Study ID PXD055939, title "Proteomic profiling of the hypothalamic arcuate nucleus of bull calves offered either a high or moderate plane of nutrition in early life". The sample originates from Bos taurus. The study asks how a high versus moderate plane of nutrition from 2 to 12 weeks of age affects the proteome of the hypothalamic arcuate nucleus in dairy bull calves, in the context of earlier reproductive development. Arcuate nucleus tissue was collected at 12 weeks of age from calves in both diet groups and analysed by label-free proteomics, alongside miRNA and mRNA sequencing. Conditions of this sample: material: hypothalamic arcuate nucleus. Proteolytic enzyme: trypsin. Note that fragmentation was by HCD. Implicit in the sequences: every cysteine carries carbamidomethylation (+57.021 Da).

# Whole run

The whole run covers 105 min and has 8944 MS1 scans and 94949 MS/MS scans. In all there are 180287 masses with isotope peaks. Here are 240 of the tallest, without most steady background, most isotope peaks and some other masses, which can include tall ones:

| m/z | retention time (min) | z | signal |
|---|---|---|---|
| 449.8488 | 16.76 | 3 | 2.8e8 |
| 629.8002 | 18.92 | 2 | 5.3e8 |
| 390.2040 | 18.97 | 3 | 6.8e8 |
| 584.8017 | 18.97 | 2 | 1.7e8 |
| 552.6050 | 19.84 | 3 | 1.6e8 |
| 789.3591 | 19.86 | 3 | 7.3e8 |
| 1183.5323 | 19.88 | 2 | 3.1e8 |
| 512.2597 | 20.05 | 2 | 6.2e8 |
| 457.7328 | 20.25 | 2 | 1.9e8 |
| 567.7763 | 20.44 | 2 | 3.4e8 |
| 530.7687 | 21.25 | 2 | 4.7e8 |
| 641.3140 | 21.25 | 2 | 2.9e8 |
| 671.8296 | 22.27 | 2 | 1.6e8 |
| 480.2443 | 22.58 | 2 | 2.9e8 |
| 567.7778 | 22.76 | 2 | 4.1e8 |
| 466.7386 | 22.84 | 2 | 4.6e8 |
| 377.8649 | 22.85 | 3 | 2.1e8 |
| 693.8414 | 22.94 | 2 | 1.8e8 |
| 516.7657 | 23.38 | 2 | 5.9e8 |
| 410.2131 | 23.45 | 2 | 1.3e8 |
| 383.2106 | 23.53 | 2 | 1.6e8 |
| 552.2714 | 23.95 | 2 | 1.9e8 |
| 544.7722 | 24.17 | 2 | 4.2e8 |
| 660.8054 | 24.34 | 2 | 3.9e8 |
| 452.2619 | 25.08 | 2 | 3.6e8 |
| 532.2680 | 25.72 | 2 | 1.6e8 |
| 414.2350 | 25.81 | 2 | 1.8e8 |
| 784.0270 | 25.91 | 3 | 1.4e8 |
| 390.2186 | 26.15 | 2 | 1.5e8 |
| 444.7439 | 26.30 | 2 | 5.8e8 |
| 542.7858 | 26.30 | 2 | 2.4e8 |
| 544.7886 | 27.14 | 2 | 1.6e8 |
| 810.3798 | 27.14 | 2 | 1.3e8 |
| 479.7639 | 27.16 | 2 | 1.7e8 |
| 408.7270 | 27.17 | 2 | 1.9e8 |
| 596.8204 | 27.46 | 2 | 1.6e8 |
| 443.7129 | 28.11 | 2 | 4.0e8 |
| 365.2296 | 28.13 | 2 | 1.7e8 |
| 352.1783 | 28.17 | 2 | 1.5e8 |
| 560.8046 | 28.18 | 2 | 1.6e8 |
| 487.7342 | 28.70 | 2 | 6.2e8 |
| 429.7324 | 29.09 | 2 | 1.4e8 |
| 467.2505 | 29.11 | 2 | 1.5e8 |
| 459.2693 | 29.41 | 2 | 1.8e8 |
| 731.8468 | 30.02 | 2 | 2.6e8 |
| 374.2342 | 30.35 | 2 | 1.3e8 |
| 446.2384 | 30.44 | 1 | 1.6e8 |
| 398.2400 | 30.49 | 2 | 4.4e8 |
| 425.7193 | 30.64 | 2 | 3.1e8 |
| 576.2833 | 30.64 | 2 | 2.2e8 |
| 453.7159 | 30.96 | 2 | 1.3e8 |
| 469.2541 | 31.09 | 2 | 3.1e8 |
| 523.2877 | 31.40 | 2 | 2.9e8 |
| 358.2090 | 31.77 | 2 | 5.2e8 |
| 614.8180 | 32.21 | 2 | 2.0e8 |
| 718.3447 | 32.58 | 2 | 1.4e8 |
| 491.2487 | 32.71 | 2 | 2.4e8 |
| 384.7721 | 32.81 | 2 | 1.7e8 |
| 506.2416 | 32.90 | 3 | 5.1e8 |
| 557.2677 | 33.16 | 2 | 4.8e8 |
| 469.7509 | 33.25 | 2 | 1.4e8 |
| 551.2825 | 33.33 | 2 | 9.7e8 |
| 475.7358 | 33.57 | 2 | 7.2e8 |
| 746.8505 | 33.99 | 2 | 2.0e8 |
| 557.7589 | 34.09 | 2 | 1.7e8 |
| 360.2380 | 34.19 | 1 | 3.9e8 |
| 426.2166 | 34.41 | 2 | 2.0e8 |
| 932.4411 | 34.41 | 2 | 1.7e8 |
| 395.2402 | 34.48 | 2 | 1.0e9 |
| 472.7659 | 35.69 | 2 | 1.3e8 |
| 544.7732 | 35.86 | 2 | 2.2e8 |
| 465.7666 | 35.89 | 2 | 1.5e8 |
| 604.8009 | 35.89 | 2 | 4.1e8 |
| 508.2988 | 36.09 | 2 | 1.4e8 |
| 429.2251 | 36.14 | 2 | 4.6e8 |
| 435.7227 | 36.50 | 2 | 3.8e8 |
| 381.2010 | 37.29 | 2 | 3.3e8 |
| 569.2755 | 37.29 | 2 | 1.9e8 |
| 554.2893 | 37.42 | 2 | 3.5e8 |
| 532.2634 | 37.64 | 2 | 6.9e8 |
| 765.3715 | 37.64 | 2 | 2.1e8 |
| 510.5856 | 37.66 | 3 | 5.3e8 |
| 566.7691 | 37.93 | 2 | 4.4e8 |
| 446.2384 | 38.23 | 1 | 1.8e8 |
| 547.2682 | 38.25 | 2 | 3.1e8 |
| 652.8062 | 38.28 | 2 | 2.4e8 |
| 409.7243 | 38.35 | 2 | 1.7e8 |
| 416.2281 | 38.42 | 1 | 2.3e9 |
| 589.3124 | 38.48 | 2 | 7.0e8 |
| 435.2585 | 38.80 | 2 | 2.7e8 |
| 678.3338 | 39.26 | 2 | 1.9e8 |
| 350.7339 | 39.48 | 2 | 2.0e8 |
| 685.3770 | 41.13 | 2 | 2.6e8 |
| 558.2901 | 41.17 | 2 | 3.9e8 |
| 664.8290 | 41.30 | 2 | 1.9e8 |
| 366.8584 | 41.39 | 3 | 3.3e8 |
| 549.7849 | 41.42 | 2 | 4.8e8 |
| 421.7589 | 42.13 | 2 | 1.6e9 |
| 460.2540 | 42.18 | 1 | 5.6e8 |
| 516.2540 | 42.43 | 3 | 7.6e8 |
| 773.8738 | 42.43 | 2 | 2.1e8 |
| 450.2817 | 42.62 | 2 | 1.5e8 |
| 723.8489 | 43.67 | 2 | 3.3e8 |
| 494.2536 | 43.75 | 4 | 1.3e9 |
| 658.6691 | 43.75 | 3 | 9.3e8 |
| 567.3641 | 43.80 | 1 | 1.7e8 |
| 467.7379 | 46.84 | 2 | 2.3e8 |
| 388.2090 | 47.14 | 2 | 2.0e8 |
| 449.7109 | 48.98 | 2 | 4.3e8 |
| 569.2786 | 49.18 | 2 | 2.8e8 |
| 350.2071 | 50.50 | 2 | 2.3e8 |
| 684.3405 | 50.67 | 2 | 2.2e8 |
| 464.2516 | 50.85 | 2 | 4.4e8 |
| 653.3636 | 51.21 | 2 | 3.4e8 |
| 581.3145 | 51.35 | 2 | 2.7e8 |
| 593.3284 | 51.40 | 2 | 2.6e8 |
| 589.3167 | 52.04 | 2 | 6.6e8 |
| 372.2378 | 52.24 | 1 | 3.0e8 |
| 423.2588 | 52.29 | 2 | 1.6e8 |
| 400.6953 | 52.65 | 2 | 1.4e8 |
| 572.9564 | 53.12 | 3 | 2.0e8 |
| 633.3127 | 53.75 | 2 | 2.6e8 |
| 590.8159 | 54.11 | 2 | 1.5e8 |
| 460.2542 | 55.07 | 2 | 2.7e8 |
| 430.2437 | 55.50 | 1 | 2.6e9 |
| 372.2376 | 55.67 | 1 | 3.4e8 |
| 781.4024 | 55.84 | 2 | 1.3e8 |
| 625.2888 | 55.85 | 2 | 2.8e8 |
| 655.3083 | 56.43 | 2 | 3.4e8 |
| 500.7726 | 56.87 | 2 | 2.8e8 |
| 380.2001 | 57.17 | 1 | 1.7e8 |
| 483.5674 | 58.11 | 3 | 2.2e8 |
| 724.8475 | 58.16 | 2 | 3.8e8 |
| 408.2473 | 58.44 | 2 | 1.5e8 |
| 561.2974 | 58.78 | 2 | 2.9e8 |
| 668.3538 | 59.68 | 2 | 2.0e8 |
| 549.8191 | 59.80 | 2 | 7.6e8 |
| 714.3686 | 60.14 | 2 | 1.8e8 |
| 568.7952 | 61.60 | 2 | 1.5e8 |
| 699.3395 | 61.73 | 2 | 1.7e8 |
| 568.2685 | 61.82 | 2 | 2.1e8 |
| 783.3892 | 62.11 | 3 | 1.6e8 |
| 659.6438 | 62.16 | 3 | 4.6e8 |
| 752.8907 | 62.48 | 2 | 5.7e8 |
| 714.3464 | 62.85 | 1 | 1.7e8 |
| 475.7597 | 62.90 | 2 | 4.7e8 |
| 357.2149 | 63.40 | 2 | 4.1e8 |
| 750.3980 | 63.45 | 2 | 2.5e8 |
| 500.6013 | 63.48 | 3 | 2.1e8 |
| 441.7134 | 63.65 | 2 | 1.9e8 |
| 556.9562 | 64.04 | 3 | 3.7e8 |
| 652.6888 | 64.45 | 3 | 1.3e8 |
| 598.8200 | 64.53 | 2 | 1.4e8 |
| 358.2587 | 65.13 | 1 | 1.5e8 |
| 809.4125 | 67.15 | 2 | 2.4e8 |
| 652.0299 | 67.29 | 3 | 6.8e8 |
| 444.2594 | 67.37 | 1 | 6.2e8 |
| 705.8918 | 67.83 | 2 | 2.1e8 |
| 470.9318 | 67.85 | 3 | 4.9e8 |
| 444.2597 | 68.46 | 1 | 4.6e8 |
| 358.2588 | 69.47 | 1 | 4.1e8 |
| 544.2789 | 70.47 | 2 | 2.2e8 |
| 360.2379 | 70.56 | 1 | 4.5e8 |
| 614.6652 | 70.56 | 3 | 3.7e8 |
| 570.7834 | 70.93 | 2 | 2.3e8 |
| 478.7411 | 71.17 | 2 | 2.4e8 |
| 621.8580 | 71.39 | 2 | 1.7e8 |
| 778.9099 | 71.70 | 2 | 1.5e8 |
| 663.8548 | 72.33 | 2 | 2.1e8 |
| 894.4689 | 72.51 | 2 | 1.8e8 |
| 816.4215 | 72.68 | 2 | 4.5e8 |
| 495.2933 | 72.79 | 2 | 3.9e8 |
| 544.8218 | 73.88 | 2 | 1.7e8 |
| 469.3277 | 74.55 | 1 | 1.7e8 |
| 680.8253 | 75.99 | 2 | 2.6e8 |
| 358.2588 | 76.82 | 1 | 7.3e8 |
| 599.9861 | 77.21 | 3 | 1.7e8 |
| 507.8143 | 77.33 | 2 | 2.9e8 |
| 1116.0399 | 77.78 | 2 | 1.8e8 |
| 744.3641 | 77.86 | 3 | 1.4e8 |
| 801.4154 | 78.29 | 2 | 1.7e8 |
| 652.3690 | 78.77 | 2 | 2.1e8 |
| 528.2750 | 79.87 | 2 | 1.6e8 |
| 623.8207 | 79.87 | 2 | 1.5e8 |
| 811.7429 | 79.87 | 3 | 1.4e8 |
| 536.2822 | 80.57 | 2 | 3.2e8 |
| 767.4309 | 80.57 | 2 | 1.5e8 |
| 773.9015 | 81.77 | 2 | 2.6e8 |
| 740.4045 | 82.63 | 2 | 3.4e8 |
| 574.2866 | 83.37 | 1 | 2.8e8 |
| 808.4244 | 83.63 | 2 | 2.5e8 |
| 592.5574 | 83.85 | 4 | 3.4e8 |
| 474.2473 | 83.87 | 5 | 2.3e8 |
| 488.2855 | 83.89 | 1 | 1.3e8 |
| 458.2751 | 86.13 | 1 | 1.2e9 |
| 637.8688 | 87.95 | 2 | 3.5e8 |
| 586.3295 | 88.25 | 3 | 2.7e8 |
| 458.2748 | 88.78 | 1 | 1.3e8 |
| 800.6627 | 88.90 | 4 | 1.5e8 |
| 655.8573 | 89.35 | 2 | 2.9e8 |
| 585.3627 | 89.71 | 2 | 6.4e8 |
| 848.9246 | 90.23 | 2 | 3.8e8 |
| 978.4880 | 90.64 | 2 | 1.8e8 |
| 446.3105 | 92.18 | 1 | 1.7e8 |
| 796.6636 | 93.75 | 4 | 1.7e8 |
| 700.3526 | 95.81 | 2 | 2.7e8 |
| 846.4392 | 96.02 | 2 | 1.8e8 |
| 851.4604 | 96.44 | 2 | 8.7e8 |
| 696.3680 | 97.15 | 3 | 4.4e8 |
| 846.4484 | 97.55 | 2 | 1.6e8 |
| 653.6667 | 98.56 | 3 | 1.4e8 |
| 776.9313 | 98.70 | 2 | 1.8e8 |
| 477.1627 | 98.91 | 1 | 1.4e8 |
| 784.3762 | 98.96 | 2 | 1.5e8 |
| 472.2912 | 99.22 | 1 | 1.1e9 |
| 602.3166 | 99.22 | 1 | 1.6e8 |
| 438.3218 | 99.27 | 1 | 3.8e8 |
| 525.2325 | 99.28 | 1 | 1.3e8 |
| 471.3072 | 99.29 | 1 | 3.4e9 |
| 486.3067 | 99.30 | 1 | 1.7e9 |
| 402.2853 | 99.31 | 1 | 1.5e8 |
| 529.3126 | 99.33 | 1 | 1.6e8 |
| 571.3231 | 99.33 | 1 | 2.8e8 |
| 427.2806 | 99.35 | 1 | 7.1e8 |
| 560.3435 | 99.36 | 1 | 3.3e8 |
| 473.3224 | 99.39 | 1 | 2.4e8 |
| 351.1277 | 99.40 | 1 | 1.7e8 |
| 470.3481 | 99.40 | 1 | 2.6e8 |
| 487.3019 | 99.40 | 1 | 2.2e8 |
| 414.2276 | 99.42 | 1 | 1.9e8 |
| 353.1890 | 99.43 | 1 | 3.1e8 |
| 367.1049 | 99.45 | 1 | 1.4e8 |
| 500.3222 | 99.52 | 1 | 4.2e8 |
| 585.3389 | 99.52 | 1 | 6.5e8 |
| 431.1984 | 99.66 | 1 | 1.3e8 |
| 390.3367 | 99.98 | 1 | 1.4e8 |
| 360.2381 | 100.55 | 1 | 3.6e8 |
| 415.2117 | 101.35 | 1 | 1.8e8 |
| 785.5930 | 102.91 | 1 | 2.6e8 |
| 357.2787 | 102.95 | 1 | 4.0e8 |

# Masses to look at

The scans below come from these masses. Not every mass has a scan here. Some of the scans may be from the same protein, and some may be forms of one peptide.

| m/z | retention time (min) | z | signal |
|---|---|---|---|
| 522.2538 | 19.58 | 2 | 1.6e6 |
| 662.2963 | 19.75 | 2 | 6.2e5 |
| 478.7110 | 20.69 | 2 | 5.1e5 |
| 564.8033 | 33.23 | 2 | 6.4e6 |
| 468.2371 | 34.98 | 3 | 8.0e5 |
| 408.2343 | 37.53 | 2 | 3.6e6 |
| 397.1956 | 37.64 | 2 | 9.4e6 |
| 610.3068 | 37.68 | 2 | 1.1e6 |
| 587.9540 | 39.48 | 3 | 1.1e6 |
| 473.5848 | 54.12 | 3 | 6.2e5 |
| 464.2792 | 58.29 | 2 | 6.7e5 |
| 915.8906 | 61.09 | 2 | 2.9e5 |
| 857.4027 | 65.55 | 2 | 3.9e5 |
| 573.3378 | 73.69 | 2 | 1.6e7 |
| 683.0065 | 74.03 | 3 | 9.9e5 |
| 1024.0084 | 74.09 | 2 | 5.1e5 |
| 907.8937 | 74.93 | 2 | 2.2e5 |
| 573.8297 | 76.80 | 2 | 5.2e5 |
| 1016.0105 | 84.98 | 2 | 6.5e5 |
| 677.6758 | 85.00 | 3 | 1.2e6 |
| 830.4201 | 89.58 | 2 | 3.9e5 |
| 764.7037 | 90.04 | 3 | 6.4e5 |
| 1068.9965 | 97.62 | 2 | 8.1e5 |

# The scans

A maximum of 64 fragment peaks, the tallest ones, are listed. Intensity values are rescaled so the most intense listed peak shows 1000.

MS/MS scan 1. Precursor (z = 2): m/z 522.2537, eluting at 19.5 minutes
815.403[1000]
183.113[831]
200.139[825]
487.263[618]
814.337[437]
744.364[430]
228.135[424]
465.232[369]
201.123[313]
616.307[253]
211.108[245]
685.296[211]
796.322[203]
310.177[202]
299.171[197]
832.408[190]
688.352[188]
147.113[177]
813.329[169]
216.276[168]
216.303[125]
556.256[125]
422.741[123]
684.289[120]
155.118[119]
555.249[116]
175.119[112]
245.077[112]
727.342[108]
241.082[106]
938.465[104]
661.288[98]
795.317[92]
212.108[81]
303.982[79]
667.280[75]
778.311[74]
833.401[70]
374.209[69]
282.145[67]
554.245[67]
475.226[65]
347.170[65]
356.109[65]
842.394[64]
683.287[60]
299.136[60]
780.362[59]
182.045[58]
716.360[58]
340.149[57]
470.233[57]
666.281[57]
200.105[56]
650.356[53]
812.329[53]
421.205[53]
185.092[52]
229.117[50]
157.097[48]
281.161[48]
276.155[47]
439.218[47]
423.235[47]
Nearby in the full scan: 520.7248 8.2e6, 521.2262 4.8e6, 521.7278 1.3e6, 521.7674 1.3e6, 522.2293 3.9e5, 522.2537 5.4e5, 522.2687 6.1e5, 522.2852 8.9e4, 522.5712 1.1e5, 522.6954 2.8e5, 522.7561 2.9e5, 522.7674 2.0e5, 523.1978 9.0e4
Peptide call: GGPSGPSVEEK
Assignment confidence: highly likely, 90%
Fragment assignments: 147.11 (y(1)); 276.16 (y(2)); 299.14 (b(4)); 465.23 (y(9) 2+); 688.35 (y(6)); 832.41 (y(8))
Apparently also in the isolation window: EVEEDEYK, charge 2, m/z 520.72; its peaks: 229.12 (b(2)); 310.18 (y(2)); 439.22 (y(3)); 554.25 (y(4)); 683.29 (y(5)); 812.33 (y(6))

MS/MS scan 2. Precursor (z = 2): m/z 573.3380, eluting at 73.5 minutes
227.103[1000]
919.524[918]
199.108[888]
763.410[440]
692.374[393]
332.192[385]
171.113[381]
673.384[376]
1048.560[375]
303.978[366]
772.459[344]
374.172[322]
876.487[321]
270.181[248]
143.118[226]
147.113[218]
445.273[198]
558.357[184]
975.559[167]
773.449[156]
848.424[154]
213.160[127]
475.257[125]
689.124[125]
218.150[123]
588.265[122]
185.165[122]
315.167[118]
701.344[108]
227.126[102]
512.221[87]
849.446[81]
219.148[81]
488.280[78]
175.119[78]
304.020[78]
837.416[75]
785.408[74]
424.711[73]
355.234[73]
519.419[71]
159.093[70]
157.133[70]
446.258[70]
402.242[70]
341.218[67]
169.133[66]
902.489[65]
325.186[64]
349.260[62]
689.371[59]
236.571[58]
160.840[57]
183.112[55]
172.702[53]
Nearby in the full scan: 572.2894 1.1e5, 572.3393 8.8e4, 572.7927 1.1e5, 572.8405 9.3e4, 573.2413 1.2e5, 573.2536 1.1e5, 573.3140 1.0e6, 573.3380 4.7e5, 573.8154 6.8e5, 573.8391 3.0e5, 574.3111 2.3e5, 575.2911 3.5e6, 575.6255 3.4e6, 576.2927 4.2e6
Peptide call: AVVLAGFGGLNK
Assignment confidence: almost certain, 99%
Fragment assignments: 143.12 (a(2)); 147.11 (y(1)); 171.11 (b(2)); 270.18 (b(3)); 341.22 (int. VLAG); 488.28 (y(5)); 692.37 (y(7)); 763.41 (y(8)); 876.49 (y(9)); 975.56 (y(10))

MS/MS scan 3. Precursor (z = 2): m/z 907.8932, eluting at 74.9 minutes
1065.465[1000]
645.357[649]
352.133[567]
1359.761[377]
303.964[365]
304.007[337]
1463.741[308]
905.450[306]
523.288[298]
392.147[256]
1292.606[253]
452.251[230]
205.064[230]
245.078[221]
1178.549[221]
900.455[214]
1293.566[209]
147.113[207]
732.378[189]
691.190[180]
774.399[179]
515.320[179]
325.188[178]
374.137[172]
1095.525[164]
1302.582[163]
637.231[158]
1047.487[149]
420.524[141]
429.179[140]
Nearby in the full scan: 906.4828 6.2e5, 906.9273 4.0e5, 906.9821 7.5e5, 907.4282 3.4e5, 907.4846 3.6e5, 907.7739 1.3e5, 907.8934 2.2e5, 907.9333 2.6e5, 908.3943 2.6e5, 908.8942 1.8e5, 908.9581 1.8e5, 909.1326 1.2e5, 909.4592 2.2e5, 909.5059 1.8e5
Peptide call: EDFMNICMEPNTVSK
Assignment confidence: almost certain, 99%
Fragment assignments: 147.11 (y(1)); 245.08 (b(2)); 374.14 (b(3)-H2O); 392.15 (b(3)); 637.23 (b(5)); 645.36 (y(6)); 774.40 (y(7)); 905.45 (y(8)); 1065.47 (y(9)); 1178.55 (y(10)); 1292.61 (y(11))

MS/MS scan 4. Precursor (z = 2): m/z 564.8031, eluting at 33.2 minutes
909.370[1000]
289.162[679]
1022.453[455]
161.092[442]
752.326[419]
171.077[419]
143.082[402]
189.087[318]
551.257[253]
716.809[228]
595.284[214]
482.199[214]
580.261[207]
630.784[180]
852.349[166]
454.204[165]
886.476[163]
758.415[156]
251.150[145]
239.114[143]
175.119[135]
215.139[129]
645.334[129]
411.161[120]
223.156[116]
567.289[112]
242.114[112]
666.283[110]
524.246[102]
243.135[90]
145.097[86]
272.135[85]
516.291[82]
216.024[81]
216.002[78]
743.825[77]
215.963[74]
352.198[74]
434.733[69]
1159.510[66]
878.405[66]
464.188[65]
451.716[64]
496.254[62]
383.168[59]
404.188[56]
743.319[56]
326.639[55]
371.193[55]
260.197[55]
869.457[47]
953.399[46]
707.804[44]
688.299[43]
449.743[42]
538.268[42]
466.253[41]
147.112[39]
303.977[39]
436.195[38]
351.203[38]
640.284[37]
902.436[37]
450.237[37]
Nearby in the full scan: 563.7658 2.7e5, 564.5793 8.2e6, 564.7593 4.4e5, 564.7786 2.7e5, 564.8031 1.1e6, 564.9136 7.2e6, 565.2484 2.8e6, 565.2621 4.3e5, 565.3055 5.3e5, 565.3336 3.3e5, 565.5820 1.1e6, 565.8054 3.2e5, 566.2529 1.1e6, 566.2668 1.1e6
Peptide call: LEQLENQVR
Assignment confidence: highly likely, 90%
Fragment assignments: 175.12 (y(1)); 215.14 (a(2)); 243.14 (b(2)); 371.19 (b(3)); 434.73 (y(7)-H2O 2+); 516.29 (y(4)); 645.33 (y(5)); 758.42 (y(6)); 869.46 (y(7)-NH3); 886.48 (y(7))

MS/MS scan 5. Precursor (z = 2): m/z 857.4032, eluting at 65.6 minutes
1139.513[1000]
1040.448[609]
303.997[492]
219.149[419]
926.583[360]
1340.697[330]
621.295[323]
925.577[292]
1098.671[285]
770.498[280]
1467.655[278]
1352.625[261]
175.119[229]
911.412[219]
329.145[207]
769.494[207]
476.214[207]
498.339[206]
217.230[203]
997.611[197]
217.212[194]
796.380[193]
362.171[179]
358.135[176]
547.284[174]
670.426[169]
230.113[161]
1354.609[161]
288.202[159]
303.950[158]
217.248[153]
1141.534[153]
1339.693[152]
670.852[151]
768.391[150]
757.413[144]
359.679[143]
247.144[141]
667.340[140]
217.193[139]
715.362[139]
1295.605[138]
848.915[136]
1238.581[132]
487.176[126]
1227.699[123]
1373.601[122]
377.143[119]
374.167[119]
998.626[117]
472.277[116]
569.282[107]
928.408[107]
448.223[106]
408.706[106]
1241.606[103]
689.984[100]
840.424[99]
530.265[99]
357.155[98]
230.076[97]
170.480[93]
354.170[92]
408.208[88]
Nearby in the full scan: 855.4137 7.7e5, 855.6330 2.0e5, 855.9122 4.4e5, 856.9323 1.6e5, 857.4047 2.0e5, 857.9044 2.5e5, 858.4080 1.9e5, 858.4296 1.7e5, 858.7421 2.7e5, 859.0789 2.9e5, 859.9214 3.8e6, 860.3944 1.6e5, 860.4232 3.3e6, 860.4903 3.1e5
Peptide call: VFDGGVVEDESYEIR
Assignment confidence: almost certain, 99%
Fragment assignments: 175.12 (y(1)); 219.15 (a(2)); 230.08 (int. DGG); 247.14 (b(2)); 288.20 (y(2)); 329.15 (int. DGGV); 362.17 (b(3)); 377.14 (int. FDGG); 476.21 (b(5)); 667.34 (y(5)); 796.38 (y(6)); 911.41 (y(7)); 1040.45 (y(8)); 1139.51 (y(9)); 1238.58 (y(10)); 1295.61 (y(11)); 1352.63 (y(12)); 1467.66 (y(13))

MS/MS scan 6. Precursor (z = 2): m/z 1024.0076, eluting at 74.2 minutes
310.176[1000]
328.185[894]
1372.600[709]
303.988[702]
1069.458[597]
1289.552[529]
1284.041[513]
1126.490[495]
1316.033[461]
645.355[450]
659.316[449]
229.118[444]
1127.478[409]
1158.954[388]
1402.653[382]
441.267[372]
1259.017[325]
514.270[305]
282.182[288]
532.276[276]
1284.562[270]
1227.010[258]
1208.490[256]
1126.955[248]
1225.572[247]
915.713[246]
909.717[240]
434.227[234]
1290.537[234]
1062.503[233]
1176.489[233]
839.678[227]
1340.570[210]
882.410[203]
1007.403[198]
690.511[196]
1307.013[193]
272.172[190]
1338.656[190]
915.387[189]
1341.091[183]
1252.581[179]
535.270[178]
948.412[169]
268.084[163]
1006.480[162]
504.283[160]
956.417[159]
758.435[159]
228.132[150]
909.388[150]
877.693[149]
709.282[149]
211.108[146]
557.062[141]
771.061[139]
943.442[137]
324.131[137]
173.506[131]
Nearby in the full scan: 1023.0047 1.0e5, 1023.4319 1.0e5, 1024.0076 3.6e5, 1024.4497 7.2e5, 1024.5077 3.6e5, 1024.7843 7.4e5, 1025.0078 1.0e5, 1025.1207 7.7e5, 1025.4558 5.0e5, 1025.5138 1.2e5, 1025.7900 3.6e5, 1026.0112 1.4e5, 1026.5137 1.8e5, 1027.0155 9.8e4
Peptide call: PLGTYILYGSSNM(ox)VTGETK
Assignment confidence: highly likely, 90%
Fragment assignments: 434.23 (y(4)); 514.27 (b(5)-H2O); 532.28 (b(5)); 535.27 (y(5)); 645.36 (b(6)); 758.44 (b(7)); 1062.50 (y(11)-CH4SO); 1069.46 (y(10)); 1126.49 (y(11)); 1289.55 (y(12)); 1402.65 (y(13))

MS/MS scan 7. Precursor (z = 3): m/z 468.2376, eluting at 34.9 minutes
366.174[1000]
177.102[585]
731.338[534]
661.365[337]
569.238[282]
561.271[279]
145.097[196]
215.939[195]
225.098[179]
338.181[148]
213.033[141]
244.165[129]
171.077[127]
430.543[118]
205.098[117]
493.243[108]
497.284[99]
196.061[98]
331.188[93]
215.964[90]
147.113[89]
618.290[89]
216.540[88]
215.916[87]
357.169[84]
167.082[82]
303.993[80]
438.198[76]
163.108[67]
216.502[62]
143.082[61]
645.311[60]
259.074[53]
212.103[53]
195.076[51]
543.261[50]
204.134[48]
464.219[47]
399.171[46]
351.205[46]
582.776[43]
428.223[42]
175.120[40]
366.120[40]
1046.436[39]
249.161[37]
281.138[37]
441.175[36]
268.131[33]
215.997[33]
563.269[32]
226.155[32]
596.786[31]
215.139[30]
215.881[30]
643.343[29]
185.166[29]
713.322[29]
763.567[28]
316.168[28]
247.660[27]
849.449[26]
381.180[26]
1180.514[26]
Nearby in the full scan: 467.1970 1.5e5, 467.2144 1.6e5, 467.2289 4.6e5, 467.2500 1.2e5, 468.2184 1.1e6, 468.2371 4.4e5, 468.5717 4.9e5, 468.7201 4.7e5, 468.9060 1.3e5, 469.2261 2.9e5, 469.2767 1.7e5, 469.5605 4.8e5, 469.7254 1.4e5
Peptide call: IPNDNPEEHIPK
Assignment confidence: highly likely, 90%
Fragment assignments: 147.11 (y(1)); 226.16 (y(2)-H2O); 244.17 (y(2)); 247.66 (y(4) 2+); 430.54 (y(11) 3+); 596.79 (y(10) 2+); 645.31 (y(11) 2+); 849.45 (y(7))

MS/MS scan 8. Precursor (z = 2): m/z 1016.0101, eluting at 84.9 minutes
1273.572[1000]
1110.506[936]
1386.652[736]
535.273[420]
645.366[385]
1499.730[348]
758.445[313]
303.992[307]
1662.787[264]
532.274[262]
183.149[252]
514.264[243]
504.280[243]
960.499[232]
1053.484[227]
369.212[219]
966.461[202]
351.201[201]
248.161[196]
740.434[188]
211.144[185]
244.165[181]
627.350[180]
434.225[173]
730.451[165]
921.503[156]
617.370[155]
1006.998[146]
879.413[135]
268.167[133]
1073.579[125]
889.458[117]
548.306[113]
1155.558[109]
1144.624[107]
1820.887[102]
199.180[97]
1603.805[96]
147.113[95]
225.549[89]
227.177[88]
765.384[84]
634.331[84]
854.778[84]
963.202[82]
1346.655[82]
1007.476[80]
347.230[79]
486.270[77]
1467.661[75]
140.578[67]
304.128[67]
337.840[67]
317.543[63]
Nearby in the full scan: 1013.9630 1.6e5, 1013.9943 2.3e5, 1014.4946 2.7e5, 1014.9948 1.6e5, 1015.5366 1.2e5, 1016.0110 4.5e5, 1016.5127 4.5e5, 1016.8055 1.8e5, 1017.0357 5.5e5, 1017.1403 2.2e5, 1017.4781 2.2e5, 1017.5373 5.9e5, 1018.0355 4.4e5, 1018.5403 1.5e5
Against scan 6, the neutral mass is about 15.99 Da lighter. Shared peaks include scan 6's b(5), b(6), b(7), y(4) and y(5). Moved by the same mass: that scan's y(10) to 1053.48, y(11) to 1110.51, y(12) to 1273.57, y(13) to 1386.65.
Peptide call: PLGTYILYGSSNMVTGETK
Assignment confidence: almost certain, 99%
Fragment assignments: 147.11 (y(1)); 183.15 (a(2)); 199.18 (int. IL-CO); 211.14 (b(2)); 227.18 (int. IL); 248.16 (y(2)); 268.17 (b(3)); 351.20 (b(4)-H2O); 369.21 (b(4)); 434.23 (y(4)); 504.28 (a(5)); 514.26 (b(5)-H2O); 532.27 (b(5)); 535.27 (y(5)); 627.35 (b(6)-H2O); 634.33 (y(6)); 645.37 (b(6)); 730.45 (a(7)); 740.43 (b(7)-H2O); 758.45 (b(7)); 765.38 (y(7)); 879.41 (y(8)); 921.50 (b(8)); 966.46 (y(9)); 1007.00 (precursor-H2O 2+); 1007.48 (precursor-NH3 2+); 1053.48 (y(10)); 1110.51 (y(11)); 1273.57 (y(12)); 1386.65 (y(13)); 1499.73 (y(14)); 1662.79 (y(15)); 1820.89 (y(17))

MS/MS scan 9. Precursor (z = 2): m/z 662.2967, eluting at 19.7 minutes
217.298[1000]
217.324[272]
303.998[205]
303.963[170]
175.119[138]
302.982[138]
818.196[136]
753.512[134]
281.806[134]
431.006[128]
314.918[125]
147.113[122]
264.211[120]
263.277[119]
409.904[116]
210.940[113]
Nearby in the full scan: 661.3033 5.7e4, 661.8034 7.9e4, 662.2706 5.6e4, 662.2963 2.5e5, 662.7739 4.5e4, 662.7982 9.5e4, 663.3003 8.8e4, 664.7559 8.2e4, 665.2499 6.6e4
Peptide call: no reliable match

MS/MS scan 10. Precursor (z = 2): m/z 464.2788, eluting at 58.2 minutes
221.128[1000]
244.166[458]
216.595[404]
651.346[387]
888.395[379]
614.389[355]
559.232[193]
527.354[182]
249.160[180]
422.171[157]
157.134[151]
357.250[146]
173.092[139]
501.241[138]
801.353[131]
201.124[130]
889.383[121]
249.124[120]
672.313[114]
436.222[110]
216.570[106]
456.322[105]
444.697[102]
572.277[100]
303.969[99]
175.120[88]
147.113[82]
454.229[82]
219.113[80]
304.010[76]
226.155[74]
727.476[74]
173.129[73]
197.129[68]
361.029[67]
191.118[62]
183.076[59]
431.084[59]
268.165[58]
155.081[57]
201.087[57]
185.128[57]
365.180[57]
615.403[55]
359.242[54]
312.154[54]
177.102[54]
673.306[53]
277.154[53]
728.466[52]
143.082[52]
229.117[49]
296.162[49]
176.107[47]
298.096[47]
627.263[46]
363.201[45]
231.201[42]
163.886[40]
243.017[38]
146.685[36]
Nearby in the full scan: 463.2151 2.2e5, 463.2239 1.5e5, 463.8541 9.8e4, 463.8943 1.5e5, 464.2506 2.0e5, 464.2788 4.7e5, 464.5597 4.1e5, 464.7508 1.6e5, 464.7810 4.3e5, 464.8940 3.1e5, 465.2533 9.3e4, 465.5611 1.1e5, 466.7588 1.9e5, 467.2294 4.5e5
Peptide call: EALSAVLPK
Assignment confidence: almost certain, 99%
Fragment assignments: 147.11 (y(1)); 173.09 (a(2)); 183.08 (b(2)-H2O); 201.09 (b(2)); 226.16 (y(2)-H2O); 244.17 (y(2)); 296.16 (b(3)-H2O); 357.25 (y(3)); 454.23 (b(5)-H2O); 456.32 (y(4)); 527.35 (y(5)); 614.39 (y(6)); 727.48 (y(7))

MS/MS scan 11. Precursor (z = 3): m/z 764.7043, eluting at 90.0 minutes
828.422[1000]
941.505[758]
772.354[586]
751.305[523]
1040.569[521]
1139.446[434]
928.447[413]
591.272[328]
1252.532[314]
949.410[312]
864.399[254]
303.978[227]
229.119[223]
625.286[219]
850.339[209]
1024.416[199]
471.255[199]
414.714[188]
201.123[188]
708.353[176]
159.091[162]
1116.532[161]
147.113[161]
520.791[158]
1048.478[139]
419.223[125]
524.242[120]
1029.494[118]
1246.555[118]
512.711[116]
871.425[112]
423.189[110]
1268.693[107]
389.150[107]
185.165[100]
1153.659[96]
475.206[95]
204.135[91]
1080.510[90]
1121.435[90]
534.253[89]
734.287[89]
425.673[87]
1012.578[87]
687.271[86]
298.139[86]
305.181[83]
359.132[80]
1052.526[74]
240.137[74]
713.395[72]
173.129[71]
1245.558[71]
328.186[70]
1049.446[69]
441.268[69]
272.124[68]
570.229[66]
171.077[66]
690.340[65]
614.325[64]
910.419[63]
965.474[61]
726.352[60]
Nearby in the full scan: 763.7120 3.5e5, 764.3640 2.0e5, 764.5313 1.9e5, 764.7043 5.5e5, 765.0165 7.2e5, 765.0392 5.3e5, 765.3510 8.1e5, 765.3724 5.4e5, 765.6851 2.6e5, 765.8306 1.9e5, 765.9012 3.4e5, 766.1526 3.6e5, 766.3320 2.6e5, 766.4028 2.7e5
Peptide call: RISAEGVDIVLDCLCGDNTGK
Assignment confidence: almost certain, 99%
Fragment assignments: 147.11 (y(1)); 173.13 (int. IS-CO); 201.12 (int. IS); 204.14 (y(2)); 229.12 (int. DI); 272.12 (int. GVD); 305.18 (y(3)); 328.19 (int. VDI); 389.15 (int. LDC); 414.71 (b(8) 2+); 419.22 (y(4)); 441.27 (int. DIVL); 471.26 (b(9) 2+); 512.71 (y(9) 2+); 520.79 (b(10) 2+); 534.25 (y(5)); 570.23 (y(10) 2+); 591.27 (y(6)); 614.33 (b(6)); 713.40 (b(7)); 751.31 (y(7)); 828.42 (b(8)); 871.43 (b(16)-NH3 2+); 928.45 (b(17)-H2O 2+); 941.51 (b(9)); 1012.58 (a(10)); 1024.42 (y(9)); 1040.57 (b(10)); 1121.44 (y(10)-H2O); 1139.45 (y(10)); 1153.66 (b(11)); 1252.53 (y(11)); 1268.69 (b(12))

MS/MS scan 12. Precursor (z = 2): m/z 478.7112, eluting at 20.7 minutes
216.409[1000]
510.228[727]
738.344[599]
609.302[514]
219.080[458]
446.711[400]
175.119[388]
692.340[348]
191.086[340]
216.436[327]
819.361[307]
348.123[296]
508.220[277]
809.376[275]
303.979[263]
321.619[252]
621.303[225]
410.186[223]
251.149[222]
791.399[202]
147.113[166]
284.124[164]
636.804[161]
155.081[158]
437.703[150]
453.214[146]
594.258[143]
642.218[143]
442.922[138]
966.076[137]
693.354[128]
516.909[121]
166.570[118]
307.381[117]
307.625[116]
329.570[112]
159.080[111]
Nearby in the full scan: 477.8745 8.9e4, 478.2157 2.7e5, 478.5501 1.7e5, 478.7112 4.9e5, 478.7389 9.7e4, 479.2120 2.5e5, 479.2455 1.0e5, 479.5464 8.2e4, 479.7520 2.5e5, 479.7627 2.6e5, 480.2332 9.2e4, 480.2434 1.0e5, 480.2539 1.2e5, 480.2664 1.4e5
Peptide call: M(ox)AEVGYDR
Assignment confidence: almost certain, 99%
Fragment assignments: 155.08 (b(2)-CH4SO); 175.12 (y(1)); 191.09 (a(2)); 219.08 (b(2)); 284.12 (b(3)-CH4SO); 348.12 (b(3)); 446.71 (precursor-CH4SO 2+); 453.21 (y(3)); 510.23 (y(4)); 609.30 (y(5)); 738.34 (y(6)); 809.38 (y(7))

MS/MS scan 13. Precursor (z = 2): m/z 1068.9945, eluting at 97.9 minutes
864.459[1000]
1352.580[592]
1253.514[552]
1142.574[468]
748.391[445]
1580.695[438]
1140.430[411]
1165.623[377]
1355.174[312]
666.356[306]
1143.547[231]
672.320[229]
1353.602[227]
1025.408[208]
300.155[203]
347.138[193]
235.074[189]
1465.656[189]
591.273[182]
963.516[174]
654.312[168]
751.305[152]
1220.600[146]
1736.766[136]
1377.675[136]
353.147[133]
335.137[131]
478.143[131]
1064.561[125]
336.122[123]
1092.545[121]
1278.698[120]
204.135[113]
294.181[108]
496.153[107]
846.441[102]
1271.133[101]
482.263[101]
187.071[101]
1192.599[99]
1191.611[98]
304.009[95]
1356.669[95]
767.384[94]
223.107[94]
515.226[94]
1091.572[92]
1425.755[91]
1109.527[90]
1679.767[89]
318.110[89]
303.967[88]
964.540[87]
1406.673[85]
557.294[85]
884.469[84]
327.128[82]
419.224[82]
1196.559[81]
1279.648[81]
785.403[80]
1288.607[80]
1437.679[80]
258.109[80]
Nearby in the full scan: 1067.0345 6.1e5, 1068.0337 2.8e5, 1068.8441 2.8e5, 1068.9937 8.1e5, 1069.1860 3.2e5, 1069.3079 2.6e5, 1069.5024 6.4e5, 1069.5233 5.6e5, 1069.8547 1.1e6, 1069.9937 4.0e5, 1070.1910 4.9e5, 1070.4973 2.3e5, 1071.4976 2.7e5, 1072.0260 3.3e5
Peptide call: unidentified

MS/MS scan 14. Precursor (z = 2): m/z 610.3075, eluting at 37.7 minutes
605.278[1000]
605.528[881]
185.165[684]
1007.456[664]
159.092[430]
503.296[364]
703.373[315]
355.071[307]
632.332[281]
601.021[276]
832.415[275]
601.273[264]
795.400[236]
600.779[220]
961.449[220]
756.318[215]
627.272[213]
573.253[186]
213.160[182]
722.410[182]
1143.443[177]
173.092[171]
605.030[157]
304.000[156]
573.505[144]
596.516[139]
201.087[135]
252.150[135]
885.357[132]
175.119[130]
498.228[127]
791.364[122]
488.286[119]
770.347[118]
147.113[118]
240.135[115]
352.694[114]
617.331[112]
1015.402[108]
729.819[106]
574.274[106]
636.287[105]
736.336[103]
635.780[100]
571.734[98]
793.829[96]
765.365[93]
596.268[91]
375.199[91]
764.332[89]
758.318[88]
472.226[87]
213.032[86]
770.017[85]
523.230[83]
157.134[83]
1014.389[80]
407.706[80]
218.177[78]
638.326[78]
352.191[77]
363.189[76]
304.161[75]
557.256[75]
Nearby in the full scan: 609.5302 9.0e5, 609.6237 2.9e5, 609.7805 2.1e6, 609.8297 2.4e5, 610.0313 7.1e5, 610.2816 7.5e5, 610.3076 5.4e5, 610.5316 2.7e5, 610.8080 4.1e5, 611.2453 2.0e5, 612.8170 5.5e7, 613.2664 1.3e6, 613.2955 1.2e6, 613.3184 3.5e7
Peptide call: VISEDALESEK
Assignment confidence: highly likely, 90%
Fragment assignments: 147.11 (y(1)); 185.17 (a(2)); 213.16 (b(2)); 363.19 (y(3)); 1007.46 (y(9))

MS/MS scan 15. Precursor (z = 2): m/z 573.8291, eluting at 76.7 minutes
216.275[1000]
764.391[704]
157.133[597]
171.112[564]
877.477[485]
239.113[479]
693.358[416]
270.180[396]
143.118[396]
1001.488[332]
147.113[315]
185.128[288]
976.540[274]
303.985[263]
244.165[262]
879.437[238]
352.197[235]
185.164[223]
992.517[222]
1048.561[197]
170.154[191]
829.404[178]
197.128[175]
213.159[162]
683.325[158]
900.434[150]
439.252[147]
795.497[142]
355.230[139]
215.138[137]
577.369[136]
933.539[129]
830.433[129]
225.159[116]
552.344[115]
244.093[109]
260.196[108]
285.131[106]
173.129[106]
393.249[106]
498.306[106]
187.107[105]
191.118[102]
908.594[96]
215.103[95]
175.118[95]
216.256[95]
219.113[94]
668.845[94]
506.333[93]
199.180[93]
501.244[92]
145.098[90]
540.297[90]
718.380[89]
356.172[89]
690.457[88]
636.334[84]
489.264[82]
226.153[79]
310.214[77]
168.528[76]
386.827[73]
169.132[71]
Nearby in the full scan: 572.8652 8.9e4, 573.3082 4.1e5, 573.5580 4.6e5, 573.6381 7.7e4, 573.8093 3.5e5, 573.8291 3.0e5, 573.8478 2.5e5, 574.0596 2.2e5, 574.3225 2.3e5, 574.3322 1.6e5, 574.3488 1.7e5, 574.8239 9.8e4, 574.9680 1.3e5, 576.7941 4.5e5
Relative to scan 2, this peptide measures about 0.98 Da heavier. Shared peaks include scan 2's b(2), b(3) and y(1). Moved by the same mass: that scan's y(5) to 489.26, y(7) to 693.36, y(8) to 764.39, y(9) to 877.48, y(10) to 976.54.
Peptide call: AVVLAGFGGLN(deam)K
Assignment confidence: highly likely, 95%
Fragment assignments: 143.12 (a(2)); 147.11 (y(1)); 171.11 (b(2)); 270.18 (b(3)); 489.26 (y(5)); 636.33 (y(6)); 693.36 (y(7)); 764.39 (y(8)); 877.48 (y(9)); 976.54 (y(10))

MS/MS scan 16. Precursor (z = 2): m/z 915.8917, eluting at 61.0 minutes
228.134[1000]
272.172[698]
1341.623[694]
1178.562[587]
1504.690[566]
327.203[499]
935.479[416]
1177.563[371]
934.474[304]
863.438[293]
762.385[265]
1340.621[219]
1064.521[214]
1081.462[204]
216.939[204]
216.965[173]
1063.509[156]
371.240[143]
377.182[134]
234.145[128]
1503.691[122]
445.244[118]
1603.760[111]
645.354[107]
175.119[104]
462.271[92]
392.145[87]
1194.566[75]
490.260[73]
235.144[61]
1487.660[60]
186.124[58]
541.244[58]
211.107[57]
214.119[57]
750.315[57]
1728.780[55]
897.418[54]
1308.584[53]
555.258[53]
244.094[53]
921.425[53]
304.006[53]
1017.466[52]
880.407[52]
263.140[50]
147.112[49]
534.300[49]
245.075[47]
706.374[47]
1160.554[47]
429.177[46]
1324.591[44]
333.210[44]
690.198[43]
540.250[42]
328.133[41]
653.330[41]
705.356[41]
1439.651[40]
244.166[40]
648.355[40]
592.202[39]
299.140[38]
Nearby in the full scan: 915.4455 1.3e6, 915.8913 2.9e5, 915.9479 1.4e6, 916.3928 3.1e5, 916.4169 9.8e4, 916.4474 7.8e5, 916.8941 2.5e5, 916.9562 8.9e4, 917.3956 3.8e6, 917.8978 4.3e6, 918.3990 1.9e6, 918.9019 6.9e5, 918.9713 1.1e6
Compared with scan 3, the neutral mass is about 16.00 Da heavier. Shared peaks include scan 3's b(2), b(3), y(1) and y(6). Moved by the same mass: that scan's y(9) to 1081.46, y(10) to 1194.57, y(11) to 1308.58.
Peptide call: EDFMNICM(ox)EPNTVSK
Assignment confidence: highly likely, 90%
Fragment assignments: 147.11 (y(1)); 234.15 (y(2)); 245.08 (b(2)); 333.21 (y(3)); 392.15 (b(3)); 541.24 (y(9) 2+); 645.35 (y(6)); 750.32 (b(6)); 921.43 (y(8)); 1017.47 (y(9)-CH4SO); 1081.46 (y(9)); 1194.57 (y(10)); 1308.58 (y(11)); 1439.65 (y(12))
Apparently also in the isolation window: INVYYNEATGGNYVPR, charge 2, m/z 915.44; its peaks: 175.12 (y(1)); 228.13 (b(2)); 272.17 (y(2)); 327.20 (b(3)); 371.24 (y(3)); 534.30 (y(4)); 653.33 (b(5)); 762.39 (y(7)); 863.44 (y(8)); 934.47 (y(9)); 1063.51 (y(10)); 1177.56 (y(11)); 1340.62 (y(12)); 1503.69 (y(13))

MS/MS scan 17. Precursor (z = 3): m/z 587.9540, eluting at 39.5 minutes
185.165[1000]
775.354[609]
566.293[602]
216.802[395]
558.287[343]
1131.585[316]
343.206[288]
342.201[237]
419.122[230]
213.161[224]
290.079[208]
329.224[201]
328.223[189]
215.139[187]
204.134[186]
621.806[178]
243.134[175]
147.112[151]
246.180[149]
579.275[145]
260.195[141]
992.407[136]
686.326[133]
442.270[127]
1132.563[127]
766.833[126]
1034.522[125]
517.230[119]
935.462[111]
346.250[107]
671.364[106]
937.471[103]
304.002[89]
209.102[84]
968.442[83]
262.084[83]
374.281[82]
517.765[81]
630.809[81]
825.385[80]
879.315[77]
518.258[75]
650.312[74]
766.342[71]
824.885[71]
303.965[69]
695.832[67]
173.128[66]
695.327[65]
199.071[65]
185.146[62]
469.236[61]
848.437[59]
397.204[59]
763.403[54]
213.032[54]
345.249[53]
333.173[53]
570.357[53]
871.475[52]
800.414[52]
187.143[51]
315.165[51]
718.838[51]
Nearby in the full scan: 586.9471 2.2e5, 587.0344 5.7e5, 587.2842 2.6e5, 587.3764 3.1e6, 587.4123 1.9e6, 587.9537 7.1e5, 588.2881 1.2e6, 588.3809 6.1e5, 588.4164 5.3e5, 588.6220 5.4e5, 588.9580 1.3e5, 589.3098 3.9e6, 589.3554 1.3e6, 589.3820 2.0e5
Peptide call: LVCEEPPHELPQEGK
Assignment confidence: almost certain, 99%
Fragment assignments: 147.11 (y(1)); 185.17 (a(2)); 204.13 (y(2)); 213.16 (b(2)); 215.14 (int. EL-CO); 243.13 (int. EL); 262.08 (int. CE-CO); 290.08 (int. CE); 315.17 (y(3)-H2O); 333.17 (y(3)); 419.12 (int. CEE); 469.24 (y(8) 2+); 517.77 (y(9) 2+); 558.29 (y(5)); 566.29 (y(10) 2+); 621.81 (y(11)-H2O 2+); 630.81 (y(11) 2+); 671.36 (y(6)); 686.33 (y(12)-H2O 2+); 695.33 (y(12) 2+); 695.83 (y(12) 2+ 13C); 766.34 (y(13)-H2O 2+); 766.83 (y(13)-NH3 2+); 775.35 (y(13) 2+); 800.41 (y(7)); 824.89 (y(14) 2+); 825.39 (b(7)); 937.47 (y(8)); 1034.52 (y(9)); 1131.59 (y(10))

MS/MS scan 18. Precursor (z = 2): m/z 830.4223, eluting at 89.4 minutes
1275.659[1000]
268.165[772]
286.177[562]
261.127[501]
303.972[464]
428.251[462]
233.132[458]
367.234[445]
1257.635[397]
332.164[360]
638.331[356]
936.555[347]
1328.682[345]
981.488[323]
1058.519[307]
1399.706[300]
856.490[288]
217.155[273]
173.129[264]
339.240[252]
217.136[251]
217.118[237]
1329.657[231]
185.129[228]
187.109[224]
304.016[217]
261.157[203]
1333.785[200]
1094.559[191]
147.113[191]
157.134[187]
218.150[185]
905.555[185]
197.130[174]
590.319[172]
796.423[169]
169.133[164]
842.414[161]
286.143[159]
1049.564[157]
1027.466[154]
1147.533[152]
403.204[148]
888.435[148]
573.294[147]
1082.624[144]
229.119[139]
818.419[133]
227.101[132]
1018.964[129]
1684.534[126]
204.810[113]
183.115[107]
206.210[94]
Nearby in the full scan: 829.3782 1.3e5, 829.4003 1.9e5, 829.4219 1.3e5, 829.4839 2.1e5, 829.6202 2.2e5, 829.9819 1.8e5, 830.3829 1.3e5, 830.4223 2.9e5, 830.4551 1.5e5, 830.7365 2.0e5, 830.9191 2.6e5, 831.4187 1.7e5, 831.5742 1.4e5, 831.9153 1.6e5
Peptide call: M(ox)LAAYLYEVSQLKD
Assignment confidence: almost certain, 99%
Fragment assignments: 197.13 (b(2)-CH4SO); 233.13 (a(2)); 261.13 (b(2)); 268.17 (b(3)-CH4SO); 332.16 (b(3)); 403.20 (b(4)); 428.25 (int. VSQL); 573.29 (y(5)-NH3); 590.32 (y(5)); 818.42 (y(7)); 842.41 (b(7)); 981.49 (y(8)); 1094.56 (y(9)); 1257.64 (y(10)); 1328.68 (y(11)); 1399.71 (y(12))

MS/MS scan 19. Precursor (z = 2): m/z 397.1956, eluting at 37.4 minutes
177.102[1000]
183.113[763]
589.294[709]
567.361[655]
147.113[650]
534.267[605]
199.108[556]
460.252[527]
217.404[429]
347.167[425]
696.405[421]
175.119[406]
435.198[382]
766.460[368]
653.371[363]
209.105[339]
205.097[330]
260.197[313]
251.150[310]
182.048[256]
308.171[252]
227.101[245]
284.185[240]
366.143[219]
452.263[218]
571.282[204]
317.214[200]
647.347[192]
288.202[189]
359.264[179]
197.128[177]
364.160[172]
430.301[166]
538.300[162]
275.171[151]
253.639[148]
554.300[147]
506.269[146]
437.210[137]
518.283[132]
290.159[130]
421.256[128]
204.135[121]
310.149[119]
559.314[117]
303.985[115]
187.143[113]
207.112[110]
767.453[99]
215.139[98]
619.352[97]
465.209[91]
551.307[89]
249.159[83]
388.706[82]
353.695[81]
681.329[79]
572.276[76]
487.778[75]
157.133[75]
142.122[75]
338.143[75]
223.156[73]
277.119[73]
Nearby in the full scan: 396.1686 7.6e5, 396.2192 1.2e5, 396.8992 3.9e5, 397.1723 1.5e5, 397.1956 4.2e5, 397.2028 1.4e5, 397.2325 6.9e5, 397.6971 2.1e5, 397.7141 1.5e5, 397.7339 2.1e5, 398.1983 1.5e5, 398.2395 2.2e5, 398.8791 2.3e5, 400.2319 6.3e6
Peptide call: GFEIGDR
Assignment confidence: highly likely, 90%
Fragment assignments: 175.12 (y(1)); 177.10 (a(2)); 205.10 (b(2)); 347.17 (y(3)); 460.25 (y(4)); 571.28 (y(5)-H2O); 589.29 (y(5))

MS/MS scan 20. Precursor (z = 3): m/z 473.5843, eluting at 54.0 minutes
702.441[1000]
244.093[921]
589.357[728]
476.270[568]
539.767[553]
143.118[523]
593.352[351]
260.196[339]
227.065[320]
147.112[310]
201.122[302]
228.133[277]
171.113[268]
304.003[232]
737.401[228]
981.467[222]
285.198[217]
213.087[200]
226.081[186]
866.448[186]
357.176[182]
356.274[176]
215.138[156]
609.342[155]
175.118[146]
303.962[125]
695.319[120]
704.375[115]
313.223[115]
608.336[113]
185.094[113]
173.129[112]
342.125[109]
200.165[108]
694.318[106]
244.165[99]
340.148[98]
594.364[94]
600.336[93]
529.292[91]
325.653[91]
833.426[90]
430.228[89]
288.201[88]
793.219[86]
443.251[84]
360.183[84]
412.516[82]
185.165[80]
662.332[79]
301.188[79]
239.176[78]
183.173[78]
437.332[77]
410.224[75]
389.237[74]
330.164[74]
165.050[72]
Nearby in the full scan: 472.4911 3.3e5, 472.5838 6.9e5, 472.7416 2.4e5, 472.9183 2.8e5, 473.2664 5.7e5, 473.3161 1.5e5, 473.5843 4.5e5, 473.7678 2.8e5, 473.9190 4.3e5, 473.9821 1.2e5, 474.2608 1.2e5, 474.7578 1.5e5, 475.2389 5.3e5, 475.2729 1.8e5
Peptide call: GLGLPDEGSPAHLR
Assignment confidence: almost certain, 99%
Fragment assignments: 143.12 (a(2)); 171.11 (b(2)); 175.12 (y(1)); 228.13 (b(3)); 288.20 (y(2)); 342.13 (int. PDE); 539.77 (y(10) 2+); 593.35 (y(5)); 737.40 (y(7)); 866.45 (y(8)); 981.47 (y(9))

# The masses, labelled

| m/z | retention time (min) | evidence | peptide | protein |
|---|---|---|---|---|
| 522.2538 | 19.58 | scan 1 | GGPSGPSVEEK | BRI3BP |
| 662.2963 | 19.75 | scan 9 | unknown | - |
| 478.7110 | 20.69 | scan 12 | M(ox)AEVGYDR | PDE2A |
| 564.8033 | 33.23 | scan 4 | LEQLENQVR | BRI3BP |
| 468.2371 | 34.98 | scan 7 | IPNDNPEEHIPK | ADNP |
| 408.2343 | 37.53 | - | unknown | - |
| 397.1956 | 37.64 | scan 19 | GFEIGDR | VAT1L |
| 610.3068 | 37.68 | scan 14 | VISEDALESEK | ADNP |
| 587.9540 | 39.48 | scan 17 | LVCEEPPHELPQEGK | PDE2A |
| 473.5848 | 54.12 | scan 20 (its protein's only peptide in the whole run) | GLGLPDEGSPAHLR | PLPPR3 (rests on one peptide) |
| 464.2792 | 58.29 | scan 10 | EALSAVLPK | PDE2A |
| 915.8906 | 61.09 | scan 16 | EDFMNICM(ox)EPNTVSK | AGK |
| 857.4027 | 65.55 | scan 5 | VFDGGVVEDESYEIR | PDE2A |
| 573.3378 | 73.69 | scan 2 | AVVLAGFGGLNK | VAT1L |
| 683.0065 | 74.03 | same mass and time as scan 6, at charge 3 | PLGTYILYGSSNM(ox)VTGETK | VAT1L |
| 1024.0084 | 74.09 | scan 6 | PLGTYILYGSSNM(ox)VTGETK | VAT1L |
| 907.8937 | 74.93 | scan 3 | EDFMNICMEPNTVSK | AGK |
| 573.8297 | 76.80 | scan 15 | AVVLAGFGGLN(deam)K | VAT1L |
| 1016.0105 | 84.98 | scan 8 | PLGTYILYGSSNMVTGETK | VAT1L |
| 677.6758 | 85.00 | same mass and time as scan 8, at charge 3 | PLGTYILYGSSNMVTGETK | VAT1L |
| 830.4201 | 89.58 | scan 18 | M(ox)LAAYLYEVSQLKD | CNDP2 |
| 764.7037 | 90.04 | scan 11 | RISAEGVDIVLDCLCGDNTGK | VAT1L |
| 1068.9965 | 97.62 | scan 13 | unknown | - |

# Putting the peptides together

- Scans 1 and 4: 2 peptides of BRI3 binding protein (BRI3BP, F6QPX6). These scans cover residues 232-251 of its 270 residues.
- Scans 2, 6, 8, 11, 15 and 19: 4 peptides of Vesicle amine transport 1 like (VAT1L, F6RA71). These scans cover residues 145-156, 220-226, 342-362 and 369-387 of its 520 residues.
- Scans 5, 10, 12 and 17: 4 peptides of cGMP-dependent 3',5'-cyclic phosphodiesterase (PDE2A, P14099). These scans cover residues 48-56, 71-85, 424-438 and 763-770 of its 921 residues.
- Scans 7 and 14: 2 peptides of Activity-dependent neuroprotector homeobox protein (ADNP, E1BCZ9). These scans cover residues 903-925 of its 1102 residues.